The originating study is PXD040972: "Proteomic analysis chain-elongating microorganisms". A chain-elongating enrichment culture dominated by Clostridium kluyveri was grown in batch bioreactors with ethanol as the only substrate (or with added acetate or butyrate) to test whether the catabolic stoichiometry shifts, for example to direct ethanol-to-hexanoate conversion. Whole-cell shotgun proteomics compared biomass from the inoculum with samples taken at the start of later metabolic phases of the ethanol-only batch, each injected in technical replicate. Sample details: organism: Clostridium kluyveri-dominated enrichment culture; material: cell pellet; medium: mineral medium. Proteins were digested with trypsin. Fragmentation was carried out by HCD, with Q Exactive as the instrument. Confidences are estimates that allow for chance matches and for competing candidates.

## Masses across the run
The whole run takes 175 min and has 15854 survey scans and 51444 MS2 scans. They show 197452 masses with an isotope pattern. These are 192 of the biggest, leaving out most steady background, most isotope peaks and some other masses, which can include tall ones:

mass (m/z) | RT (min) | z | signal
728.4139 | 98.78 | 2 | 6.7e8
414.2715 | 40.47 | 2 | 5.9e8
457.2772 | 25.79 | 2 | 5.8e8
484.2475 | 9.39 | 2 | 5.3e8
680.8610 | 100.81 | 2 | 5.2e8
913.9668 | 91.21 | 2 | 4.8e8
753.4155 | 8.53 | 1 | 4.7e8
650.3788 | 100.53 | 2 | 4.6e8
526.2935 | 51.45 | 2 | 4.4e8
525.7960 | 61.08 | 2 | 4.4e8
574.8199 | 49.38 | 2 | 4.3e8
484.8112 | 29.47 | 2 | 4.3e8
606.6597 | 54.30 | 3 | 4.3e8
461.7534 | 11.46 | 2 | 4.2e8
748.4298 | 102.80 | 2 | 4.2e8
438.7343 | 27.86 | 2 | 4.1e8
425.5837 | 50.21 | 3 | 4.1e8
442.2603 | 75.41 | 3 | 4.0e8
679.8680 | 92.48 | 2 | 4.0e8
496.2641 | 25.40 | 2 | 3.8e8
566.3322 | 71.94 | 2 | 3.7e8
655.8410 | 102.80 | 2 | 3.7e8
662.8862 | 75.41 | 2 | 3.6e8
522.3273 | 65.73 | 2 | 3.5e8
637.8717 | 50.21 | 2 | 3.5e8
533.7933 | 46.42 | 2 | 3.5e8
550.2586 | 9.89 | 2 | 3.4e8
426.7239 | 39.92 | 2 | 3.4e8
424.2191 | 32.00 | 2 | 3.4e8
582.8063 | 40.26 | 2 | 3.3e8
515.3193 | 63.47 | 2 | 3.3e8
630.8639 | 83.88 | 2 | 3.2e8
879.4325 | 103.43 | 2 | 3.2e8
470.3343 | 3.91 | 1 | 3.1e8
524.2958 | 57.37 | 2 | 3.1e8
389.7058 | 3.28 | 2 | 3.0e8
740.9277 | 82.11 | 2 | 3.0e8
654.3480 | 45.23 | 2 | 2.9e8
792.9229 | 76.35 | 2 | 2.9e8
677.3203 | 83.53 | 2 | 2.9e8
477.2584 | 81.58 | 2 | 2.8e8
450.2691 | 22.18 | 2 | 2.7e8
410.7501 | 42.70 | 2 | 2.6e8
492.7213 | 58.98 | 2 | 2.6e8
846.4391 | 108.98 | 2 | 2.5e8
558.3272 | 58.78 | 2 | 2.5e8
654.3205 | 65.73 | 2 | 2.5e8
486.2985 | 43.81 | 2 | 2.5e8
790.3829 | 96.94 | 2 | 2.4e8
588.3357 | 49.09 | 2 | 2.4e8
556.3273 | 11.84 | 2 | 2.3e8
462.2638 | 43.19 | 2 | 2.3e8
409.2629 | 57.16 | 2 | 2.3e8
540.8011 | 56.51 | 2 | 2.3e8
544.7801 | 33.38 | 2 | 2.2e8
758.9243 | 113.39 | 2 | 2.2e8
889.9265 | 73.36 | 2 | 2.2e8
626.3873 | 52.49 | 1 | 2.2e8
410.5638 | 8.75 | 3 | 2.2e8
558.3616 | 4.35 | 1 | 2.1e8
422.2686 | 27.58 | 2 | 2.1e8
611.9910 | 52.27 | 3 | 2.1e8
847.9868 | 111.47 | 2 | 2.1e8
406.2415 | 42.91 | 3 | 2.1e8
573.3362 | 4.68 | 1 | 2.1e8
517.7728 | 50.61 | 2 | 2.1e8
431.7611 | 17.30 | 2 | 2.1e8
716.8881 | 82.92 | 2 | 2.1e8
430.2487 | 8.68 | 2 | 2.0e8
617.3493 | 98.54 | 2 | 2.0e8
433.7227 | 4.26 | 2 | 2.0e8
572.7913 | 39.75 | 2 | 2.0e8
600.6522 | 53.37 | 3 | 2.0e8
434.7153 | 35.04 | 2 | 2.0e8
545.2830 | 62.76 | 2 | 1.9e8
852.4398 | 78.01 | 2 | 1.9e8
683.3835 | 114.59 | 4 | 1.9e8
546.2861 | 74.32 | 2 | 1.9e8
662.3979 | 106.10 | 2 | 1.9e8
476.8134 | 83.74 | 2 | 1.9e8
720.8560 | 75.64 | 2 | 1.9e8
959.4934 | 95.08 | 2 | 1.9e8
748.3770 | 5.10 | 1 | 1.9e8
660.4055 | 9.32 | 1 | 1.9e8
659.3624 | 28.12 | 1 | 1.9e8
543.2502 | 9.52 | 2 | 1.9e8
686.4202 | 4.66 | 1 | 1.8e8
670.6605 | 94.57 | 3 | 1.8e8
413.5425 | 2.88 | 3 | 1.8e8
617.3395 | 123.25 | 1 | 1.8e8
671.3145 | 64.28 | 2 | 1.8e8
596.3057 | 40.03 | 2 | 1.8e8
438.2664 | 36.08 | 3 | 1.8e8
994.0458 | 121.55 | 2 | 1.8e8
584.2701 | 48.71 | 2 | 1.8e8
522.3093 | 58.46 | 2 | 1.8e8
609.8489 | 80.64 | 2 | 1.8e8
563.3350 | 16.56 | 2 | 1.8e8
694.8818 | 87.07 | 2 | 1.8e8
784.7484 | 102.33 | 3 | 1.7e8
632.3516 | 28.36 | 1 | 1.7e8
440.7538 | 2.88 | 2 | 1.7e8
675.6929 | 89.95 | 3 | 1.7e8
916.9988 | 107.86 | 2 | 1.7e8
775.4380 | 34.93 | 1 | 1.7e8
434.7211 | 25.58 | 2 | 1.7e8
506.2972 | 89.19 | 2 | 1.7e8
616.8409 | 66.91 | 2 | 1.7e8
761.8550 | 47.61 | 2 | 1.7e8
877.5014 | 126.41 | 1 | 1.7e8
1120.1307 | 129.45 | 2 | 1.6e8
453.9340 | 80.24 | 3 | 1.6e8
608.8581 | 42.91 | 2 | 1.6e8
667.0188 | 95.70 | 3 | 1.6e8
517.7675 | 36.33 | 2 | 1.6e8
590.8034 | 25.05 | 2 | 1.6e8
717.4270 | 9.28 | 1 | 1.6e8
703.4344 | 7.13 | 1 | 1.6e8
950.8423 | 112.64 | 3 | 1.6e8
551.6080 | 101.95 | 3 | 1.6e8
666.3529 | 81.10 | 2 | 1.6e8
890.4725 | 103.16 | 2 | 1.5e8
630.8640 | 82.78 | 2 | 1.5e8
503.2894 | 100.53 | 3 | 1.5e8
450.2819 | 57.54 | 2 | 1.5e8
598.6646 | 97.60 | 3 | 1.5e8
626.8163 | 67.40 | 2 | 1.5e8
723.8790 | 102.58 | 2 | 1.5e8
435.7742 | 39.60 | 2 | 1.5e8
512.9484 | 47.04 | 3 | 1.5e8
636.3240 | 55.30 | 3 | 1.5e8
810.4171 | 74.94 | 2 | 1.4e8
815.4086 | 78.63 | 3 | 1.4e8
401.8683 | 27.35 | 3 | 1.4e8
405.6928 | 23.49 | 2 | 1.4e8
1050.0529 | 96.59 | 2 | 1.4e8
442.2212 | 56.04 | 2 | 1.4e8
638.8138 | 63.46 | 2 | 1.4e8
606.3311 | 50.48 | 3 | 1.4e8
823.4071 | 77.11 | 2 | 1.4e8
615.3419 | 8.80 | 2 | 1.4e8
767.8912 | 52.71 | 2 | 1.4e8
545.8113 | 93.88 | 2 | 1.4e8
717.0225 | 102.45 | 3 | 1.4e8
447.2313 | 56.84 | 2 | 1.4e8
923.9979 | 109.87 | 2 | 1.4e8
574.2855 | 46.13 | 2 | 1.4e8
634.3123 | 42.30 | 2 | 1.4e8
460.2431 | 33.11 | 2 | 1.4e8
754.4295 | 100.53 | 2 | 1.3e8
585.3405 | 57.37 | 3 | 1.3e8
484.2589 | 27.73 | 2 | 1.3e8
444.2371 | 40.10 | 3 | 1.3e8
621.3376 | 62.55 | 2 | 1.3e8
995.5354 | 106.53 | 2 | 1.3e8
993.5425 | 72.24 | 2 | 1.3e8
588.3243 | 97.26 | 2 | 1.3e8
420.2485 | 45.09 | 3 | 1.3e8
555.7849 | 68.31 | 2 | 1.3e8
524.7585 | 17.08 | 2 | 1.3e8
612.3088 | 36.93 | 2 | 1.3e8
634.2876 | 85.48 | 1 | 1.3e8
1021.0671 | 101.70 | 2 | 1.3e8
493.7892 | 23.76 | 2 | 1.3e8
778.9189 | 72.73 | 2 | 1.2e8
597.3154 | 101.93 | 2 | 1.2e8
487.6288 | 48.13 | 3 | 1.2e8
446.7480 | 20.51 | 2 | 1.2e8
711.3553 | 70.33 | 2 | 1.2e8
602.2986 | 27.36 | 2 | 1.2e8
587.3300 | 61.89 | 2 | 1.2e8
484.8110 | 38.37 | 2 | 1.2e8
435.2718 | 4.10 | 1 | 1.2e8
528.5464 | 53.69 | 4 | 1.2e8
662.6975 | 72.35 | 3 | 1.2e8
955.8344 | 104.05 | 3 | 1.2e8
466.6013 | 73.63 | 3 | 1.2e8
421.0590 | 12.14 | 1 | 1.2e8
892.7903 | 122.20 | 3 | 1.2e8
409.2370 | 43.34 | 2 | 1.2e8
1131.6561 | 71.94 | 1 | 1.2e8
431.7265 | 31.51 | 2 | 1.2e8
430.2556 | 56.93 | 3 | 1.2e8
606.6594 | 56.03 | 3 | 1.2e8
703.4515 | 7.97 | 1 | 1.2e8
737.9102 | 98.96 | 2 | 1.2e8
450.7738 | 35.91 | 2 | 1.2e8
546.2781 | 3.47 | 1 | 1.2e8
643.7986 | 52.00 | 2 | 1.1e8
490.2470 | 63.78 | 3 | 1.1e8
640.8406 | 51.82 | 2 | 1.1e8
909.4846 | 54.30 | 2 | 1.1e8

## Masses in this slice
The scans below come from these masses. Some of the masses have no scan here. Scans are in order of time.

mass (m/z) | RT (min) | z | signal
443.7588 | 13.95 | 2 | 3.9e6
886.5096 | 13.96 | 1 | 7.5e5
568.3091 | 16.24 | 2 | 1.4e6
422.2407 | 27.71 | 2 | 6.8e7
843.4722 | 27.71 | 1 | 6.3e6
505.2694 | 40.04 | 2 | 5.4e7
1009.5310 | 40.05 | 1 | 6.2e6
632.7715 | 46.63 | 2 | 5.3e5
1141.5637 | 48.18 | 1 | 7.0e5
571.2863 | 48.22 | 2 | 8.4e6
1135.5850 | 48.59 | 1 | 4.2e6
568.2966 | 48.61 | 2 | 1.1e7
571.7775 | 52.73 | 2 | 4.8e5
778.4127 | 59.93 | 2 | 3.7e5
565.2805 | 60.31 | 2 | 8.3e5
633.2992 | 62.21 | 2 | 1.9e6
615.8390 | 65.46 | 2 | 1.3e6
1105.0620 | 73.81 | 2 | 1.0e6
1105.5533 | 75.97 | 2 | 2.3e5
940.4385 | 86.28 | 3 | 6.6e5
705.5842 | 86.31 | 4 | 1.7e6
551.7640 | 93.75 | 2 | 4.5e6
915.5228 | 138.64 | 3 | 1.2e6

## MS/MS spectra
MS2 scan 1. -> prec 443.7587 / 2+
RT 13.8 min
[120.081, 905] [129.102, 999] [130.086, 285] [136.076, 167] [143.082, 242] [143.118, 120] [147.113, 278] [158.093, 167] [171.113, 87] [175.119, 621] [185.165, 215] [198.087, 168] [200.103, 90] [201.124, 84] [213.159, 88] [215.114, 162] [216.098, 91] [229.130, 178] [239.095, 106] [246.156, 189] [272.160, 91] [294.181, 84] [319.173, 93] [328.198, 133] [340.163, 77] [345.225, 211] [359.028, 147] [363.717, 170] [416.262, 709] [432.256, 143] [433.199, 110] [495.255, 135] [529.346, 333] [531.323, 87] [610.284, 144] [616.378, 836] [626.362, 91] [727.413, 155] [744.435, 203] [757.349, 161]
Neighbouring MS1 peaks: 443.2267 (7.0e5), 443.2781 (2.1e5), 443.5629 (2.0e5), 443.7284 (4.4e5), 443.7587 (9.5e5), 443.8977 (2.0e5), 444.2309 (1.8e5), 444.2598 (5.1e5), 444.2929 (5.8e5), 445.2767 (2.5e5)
Best candidate: AAQSIAVAR, almost certain, 99%
Fragment ions:
y1 +R	175.119
y2 +A	246.156
y3 +V	345.225
y4 +A	416.262
y5 +I	529.346
y6 +S	616.378
y7 +Q	744.435
b2 +AA	143.082
y1-NH3	158.093
y2-NH3	229.130
y3-NH3	328.198
y7-NH3	727.413
y7-H2O²⁺	363.717
b4-H2O	340.163
int AV-CO	143.118
int AV	171.113
int QS-H2O	198.087
int AQ	200.103
int SI	201.124
int QS	216.098
int SIA	272.160

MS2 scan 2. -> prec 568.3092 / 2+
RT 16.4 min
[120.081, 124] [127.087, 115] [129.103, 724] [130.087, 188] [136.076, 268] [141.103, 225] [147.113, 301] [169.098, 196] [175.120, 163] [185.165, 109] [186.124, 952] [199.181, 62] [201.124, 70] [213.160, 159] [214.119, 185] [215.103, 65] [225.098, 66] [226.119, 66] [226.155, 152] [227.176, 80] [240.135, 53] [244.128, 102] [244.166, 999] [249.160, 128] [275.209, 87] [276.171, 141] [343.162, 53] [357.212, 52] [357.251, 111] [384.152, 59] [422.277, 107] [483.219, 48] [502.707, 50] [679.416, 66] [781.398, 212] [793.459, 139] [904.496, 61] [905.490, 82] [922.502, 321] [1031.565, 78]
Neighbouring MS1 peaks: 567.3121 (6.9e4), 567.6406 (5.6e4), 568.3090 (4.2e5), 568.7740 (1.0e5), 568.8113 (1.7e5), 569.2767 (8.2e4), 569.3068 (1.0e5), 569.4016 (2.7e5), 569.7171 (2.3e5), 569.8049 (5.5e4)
Best candidate: NVENGTVFKK, almost certain, 99%
Fragment ions:
y1 +K	147.113
y2 +K	275.209
y3 +F	422.277
y6 +GTV	679.416
y7 +N	793.459
y8 +E	922.502
b2 +NV	214.119
b3 +E	343.162
y1-H2O	129.103
y1-NH3	130.087
y8-H2O	904.496
a2	186.124
Imm-F	120.081

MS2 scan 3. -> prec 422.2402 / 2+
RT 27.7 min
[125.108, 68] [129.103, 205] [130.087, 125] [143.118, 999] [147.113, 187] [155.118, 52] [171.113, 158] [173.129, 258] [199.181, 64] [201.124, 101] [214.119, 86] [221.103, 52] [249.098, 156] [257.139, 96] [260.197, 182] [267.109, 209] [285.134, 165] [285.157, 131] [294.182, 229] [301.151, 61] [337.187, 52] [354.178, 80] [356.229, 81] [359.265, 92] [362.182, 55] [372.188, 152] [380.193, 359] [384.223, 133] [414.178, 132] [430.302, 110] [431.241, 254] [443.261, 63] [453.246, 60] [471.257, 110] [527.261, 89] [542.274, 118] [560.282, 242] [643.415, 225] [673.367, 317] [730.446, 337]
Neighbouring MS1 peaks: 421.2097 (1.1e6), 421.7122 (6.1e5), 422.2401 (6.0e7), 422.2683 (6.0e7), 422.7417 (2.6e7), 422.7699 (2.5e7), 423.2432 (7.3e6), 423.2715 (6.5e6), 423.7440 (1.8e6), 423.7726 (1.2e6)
Best candidate: GLIEHFK, almost certain, 99%
Fragment ions:
y1 +K	147.113
y2 +F	294.182
y3 +H	431.241
y4 +E	560.282
y5 +I	673.367
y5²⁺	337.187
b2 +GL	171.113
y1-H2O	129.103
y1-NH3	130.087
y4-H2O	542.274
a2	143.118
int EH-H2O	249.098
int HF-CO	257.139
int EH	267.109
int HF	285.134
int IEH-H2O	362.182
int IEH	380.193
int EHF	414.178
int IEHF	527.261

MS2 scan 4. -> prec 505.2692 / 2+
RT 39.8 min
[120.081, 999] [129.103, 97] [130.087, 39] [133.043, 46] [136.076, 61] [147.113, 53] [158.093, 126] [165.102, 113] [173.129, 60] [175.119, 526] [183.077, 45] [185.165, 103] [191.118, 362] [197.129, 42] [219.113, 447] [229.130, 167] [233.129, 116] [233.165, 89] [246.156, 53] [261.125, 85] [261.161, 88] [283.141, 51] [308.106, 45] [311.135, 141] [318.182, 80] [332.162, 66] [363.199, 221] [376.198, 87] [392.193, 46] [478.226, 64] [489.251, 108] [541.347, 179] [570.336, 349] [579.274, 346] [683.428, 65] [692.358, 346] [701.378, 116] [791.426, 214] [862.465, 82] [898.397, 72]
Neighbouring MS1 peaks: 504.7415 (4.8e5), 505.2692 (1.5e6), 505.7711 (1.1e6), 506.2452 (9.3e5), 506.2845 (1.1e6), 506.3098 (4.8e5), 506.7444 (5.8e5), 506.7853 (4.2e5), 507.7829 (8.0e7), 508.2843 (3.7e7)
Best candidate: FAVITDTSR, almost certain, 99%
Fragment ions:
y1 +R	175.119
y3 +TS	363.199
y4 +D	478.226
y5 +T	579.274
y6 +I	692.358
y7 +V	791.426
y8 +A	862.465
b2 +FA	219.113
b3 +V	318.182
y1-NH3	158.093
a2	191.118
Imm-F	120.081

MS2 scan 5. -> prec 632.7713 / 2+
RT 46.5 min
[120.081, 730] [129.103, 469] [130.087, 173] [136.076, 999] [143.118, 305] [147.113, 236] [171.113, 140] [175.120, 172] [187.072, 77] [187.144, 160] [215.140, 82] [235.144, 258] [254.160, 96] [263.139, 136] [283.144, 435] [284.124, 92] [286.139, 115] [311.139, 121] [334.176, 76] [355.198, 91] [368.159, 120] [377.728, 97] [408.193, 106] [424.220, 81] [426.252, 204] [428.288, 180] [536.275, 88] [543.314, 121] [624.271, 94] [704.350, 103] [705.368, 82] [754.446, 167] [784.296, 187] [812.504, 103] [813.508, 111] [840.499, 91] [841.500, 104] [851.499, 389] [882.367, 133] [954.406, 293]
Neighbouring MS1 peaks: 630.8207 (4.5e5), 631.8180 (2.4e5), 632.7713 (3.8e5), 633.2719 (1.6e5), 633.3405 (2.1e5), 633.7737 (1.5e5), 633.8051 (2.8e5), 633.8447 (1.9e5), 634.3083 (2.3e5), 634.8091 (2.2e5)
Best candidate: FYGIC[+57.0215]SEC[+57.0215]TK, almost certain, 99%
Fragment ions:
y1 +K	147.113
y3 +C[+57.0215]T	408.193
y5 +SE	624.271
y6 +C[+57.0215]	784.296
y8 +GI	954.406
b2 +FY	311.139
b3 +G	368.159
y1-H2O	129.103
y1-NH3	130.087
a2	283.144
int GI-CO	143.118
int GI	171.113
int YGI	334.176
Imm-F	120.081
Imm-Y	136.076

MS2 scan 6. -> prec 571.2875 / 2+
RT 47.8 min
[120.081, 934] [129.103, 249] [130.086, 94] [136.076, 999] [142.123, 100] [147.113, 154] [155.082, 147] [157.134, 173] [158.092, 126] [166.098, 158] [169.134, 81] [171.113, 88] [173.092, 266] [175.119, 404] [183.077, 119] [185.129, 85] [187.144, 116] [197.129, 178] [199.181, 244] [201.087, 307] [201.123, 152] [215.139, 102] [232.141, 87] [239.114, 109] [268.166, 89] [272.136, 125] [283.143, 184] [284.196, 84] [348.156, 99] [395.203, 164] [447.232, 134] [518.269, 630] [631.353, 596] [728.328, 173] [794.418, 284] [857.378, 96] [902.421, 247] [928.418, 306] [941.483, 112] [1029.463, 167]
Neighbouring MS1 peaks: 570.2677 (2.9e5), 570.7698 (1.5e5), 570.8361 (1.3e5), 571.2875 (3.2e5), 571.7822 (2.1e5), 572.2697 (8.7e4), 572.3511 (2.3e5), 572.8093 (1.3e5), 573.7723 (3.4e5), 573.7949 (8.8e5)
Best candidate: EAFYIANTGR, almost certain, 99%
Fragment ions:
y1 +R	175.119
y2 +G	232.141
y4 +NT	447.232
y5 +A	518.269
y6 +I	631.353
y7 +Y	794.418
y8 +F	941.483
b2 +EA	201.087
b3 +F	348.156
y1-NH3	158.092
b2-H2O	183.077
a2	173.092
int IA-CO	157.134
int IA	185.129
Imm-F	120.081
Imm-Y	136.076

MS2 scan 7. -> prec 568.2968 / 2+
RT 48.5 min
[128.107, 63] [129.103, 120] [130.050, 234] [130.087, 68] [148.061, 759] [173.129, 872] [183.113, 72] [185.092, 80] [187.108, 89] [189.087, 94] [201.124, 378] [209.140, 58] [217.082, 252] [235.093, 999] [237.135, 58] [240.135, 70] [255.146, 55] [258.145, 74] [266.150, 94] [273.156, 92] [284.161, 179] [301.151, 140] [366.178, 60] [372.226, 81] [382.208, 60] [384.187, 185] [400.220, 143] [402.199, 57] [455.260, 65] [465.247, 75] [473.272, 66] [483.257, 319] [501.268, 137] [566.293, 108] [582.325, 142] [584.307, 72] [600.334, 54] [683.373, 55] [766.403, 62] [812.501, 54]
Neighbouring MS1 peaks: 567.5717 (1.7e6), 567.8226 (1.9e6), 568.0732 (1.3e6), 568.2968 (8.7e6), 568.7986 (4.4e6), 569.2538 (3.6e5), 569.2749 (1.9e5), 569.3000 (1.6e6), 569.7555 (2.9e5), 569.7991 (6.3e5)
Best candidate: TVGSGVVTTVSE, almost certain, 99%
Fragment ions:
y1 +E	148.061
y2 +S	235.093
b2 +TV	201.124
b3 +G	258.145
b5 +SG	402.199
b6 +V	501.268
b7 +V	600.334
y1-H2O	130.050
y2-H2O	217.082
b2-H2O	183.113
b3-H2O	240.135
b5-H2O	384.187
b6-H2O	483.257
b7-H2O	582.325
b8-H2O	683.373
a2	173.129
a6	473.272
int VS	187.108
int VGSG	301.151

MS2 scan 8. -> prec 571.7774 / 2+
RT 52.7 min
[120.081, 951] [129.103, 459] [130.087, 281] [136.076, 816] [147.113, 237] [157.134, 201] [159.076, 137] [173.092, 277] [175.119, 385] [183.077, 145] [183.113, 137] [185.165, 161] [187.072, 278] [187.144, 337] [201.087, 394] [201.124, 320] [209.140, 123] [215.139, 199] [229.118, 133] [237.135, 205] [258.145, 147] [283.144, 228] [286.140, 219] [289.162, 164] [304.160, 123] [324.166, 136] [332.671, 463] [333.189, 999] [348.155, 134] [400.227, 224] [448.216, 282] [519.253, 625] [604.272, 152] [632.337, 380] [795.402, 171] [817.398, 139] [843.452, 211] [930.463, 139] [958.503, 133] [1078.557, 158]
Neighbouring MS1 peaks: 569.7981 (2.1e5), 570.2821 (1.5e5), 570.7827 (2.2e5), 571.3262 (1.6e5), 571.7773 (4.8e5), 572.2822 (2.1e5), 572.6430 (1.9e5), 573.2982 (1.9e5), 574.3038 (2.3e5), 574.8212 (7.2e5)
Against scan 6, this peptide measures about 0.98 Da heavier. The peaks in common include scan 6's b2, b3 and y1. Shifted by that mass: that scan's y4 to 448.216, y5 to 519.253, y6 to 632.337, y7 to 795.402.
Best candidate: EAFYIAN[+0.9840]TGR, almost certain, 99%
Fragment ions:
y1 +R	175.119
y3 +TG	333.189
y4 +N[+0.9840]	448.216
y5 +A	519.253
y6 +I	632.337
y7 +Y	795.402
b2 +EA	201.087
b3 +F	348.155
b2-H2O	183.077
a2	173.092
int TG	159.076
int AN[+0.9840]	187.072
Imm-F	120.081
Imm-Y	136.076

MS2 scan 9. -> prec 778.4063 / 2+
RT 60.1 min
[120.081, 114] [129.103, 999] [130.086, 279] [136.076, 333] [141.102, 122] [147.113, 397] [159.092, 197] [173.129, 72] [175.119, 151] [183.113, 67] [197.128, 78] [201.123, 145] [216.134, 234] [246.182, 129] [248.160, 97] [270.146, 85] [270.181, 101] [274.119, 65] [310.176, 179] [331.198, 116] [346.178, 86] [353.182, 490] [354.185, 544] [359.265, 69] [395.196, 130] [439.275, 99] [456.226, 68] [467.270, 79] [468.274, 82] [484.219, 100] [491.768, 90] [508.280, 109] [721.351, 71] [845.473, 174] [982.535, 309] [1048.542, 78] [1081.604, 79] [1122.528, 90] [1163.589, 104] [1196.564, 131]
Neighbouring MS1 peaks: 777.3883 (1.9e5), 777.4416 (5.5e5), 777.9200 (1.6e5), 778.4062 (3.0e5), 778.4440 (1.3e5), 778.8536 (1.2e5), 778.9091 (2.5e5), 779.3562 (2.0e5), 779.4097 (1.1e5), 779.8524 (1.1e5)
Best candidate: SKLDNYDVIIM[+15.9949]TK, almost certain, 99%
Fragment ions:
y1 +K	147.113
y2 +T	248.160
y3 +M[+15.9949]	395.196
y4 +I	508.280
b2 +SK	216.134
b6	721.351
y1-H2O	129.103
y1-NH3	130.086
y3-CH4SO	331.198
y10-CH4SO	1163.589
Imm-Y	136.076

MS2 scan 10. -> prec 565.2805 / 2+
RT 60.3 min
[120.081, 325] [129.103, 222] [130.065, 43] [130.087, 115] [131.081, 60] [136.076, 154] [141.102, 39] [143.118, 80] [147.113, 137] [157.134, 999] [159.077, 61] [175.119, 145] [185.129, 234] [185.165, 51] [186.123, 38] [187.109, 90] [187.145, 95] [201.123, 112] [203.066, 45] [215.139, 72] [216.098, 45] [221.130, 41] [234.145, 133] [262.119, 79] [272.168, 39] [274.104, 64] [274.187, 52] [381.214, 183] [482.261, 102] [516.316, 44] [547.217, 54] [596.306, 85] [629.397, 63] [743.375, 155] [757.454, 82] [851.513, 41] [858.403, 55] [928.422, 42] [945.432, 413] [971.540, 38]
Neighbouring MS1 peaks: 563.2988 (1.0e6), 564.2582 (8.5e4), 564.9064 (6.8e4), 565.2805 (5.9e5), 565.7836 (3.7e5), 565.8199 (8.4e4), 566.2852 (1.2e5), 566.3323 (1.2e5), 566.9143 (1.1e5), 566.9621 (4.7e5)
Best candidate: ALSDFNTFSK, almost certain, 99%
Fragment ions:
y1 +K	147.113
y2 +S	234.145
y3 +F	381.214
y4 +T	482.261
y5 +N	596.306
y6 +F	743.375
y7 +D	858.403
y8 +S	945.432
b2 +AL	185.129
y1-H2O	129.103
y1-NH3	130.087
a2	157.134
int LS	201.123
int SD	203.066
int NT	216.098
int FN	262.119
Imm-F	120.081

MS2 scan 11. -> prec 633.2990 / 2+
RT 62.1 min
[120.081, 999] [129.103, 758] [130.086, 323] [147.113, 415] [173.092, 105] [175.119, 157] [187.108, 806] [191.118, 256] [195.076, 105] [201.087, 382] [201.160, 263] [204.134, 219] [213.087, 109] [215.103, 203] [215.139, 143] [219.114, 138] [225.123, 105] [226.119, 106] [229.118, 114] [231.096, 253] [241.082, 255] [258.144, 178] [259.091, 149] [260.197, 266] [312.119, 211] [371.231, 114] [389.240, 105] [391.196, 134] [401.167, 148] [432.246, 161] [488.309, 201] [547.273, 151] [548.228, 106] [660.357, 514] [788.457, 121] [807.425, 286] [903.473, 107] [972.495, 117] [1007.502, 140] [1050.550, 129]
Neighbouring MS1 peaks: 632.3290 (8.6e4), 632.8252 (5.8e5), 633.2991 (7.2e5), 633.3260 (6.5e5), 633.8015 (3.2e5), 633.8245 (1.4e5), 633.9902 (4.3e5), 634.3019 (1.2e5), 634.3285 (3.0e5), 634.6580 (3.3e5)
Best candidate: EEAEFGDVEIK, almost certain, 99%
Fragment ions:
y1 +K	147.113
y2 +I	260.197
y3 +E	389.240
y4 +V	488.309
y6 +GD	660.357
y7 +F	807.425
y9 +AE	1007.502
b2 +EE	259.091
y1-H2O	129.103
y1-NH3	130.086
y3-H2O	371.231
b2-H2O	241.082
b3-H2O	312.119
a2	231.096
int EA-CO	173.092
int DV-CO	187.108
int EA	201.087
int DV	215.103
int VE	229.118
int GDVE	401.167
Imm-F	120.081

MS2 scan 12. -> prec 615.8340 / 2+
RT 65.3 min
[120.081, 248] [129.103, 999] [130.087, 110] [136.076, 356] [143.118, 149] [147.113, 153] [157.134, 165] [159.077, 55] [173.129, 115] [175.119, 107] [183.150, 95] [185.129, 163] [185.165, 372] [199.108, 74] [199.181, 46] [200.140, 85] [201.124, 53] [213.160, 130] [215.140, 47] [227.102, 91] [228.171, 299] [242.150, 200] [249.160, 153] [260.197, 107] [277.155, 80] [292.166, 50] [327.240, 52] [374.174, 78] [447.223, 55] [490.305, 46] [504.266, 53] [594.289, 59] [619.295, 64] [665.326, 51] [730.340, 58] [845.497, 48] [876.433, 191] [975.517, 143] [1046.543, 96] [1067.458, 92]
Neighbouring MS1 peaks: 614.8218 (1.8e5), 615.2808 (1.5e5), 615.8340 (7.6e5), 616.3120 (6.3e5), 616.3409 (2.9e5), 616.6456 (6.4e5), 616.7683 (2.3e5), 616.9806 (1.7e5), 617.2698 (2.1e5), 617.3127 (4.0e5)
Best candidate: IAGIGTVDEDLK, almost certain, 99%
Fragment ions:
y1 +K	147.113
y2 +L	260.197
y4 +ED	504.266
y5 +D	619.295
y8 +GTV	876.433
y10 +GI	1046.543
b2 +IA	185.129
b3 +G	242.150
y1-H2O	129.103
y1-NH3	130.087
a2	157.134

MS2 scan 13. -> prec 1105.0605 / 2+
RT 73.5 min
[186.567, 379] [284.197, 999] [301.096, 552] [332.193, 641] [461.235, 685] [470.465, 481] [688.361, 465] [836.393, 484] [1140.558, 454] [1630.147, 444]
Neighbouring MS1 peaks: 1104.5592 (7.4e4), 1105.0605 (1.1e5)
Best candidate: LGIVYNTSETNSQIQVENAK picked at isotope +1, about even, 55%
Fragment ions:
y3 +NAK	332.193
y4 +E	461.235
y6 +QV	688.361
b3 +LGI	284.197

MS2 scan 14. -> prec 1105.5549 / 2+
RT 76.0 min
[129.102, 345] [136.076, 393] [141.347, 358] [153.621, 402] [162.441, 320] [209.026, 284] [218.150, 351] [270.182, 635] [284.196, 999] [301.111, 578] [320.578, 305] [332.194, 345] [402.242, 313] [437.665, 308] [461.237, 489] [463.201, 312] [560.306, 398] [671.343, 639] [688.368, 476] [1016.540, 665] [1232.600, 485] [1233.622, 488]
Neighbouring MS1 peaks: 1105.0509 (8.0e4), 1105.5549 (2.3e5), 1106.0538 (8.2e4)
Best candidate: LGIVYNTSETN[+0.9840]SQIQVENAK picked at isotope +1, highly likely, 85%; or LGIVYN[+0.9840]TSETNSQIQVENAK picked at isotope +1, less likely, 5%
Fragment ions (top candidate):
y2 +AK	218.150
y3 +N	332.194
y4 +E	461.237
y5 +V	560.306
y6 +Q	688.368
y9 +SQI	1016.540
b3 +LGI	284.196
y1-H2O	129.102
y6-NH3	671.343
int GIV	270.182
Imm-Y	136.076

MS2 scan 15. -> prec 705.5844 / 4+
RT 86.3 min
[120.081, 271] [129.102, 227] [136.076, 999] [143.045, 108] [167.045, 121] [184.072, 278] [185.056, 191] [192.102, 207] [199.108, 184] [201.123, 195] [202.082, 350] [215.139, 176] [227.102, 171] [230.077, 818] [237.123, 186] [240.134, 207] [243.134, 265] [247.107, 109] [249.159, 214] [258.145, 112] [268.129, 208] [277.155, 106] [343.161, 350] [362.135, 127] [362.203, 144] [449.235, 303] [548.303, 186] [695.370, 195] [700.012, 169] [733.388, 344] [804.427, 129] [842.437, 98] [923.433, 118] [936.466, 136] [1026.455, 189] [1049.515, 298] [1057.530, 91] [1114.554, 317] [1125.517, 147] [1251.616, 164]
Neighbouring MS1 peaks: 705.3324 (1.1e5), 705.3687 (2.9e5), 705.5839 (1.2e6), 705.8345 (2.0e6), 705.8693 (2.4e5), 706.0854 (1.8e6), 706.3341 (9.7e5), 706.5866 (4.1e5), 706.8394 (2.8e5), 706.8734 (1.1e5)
Best candidate: NDIYTDPESEKYIHGNTFFVSGGTK, almost certain, 99%
Fragment ions:
y4	362.203
y5 +S	449.235
y6 +V	548.303
y7 +F	695.370
y8 +F	842.437
y10 +NT	1057.530
y11 +G	1114.554
y12 +H	1251.616
y17²⁺	936.466
y19²⁺ +PE	1049.515
y19³⁺	700.012
b2 +ND	230.077
b3 +I	343.161
y1-H2O	129.102
a2	202.082
int PE-CO	199.108
int PE	227.102
int EK-H2O	240.134
int IY-CO	249.159
int EK	258.145
int IY	277.155
Imm-F	120.081
Imm-Y	136.076

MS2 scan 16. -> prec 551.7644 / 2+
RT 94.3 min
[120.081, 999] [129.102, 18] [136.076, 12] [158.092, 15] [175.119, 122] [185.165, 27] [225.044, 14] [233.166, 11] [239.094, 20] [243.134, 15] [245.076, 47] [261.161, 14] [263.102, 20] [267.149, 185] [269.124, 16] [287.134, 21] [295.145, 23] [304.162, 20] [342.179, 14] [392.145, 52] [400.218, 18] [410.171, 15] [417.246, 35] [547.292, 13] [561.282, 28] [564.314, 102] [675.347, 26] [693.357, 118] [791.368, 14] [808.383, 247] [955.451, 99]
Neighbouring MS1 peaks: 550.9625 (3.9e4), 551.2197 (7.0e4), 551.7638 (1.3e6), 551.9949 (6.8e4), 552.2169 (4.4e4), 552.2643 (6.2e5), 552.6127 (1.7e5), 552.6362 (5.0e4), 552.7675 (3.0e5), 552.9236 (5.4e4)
Best candidate: FFDEFLER, almost certain, 99%
Fragment ions:
y1 +R	175.119
y2 +E	304.162
y3 +L	417.246
y4 +F	564.314
y5 +E	693.357
y6 +D	808.383
y7 +F	955.451
b2 +FF	295.145
b3 +D	410.171
y1-NH3	158.092
y2-NH3	287.134
y3-NH3	400.218
y4-NH3	547.292
y5-H2O	675.347
a2	267.149
int FL-CO	233.166
int LE	243.134
int DE	245.076
int FL	261.161
int FD	263.102
int FDE	392.145
Imm-F	120.081

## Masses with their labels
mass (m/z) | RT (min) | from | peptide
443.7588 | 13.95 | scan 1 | AAQSIAVAR
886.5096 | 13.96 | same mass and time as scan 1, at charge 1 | AAQSIAVAR
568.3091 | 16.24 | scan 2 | NVENGTVFKK
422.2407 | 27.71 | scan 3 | GLIEHFK
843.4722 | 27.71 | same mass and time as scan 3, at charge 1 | GLIEHFK
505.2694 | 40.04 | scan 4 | FAVITDTSR
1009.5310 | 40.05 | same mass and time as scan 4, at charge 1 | FAVITDTSR
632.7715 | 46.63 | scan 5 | FYGIC[+57.0215]SEC[+57.0215]TK
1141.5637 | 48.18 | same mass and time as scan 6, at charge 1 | EAFYIANTGR
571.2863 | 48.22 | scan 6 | EAFYIANTGR
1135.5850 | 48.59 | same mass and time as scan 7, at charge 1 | TVGSGVVTTVSE
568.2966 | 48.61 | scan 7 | TVGSGVVTTVSE
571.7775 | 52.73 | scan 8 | EAFYIAN[+0.9840]TGR
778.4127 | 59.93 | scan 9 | SKLDNYDVIIM[+15.9949]TK
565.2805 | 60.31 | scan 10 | ALSDFNTFSK
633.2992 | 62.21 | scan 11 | EEAEFGDVEIK
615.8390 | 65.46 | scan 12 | IAGIGTVDEDLK
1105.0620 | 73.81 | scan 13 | LGIVYNTSETNSQIQVENAK picked at isotope +1 (uncertain)
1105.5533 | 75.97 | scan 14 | LGIVYNTSETN[+0.9840]SQIQVENAK picked at isotope +1
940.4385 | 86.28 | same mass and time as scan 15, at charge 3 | NDIYTDPESEKYIHGNTFFVSGGTK
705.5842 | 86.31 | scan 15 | NDIYTDPESEKYIHGNTFFVSGGTK
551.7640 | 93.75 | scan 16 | FFDEFLER
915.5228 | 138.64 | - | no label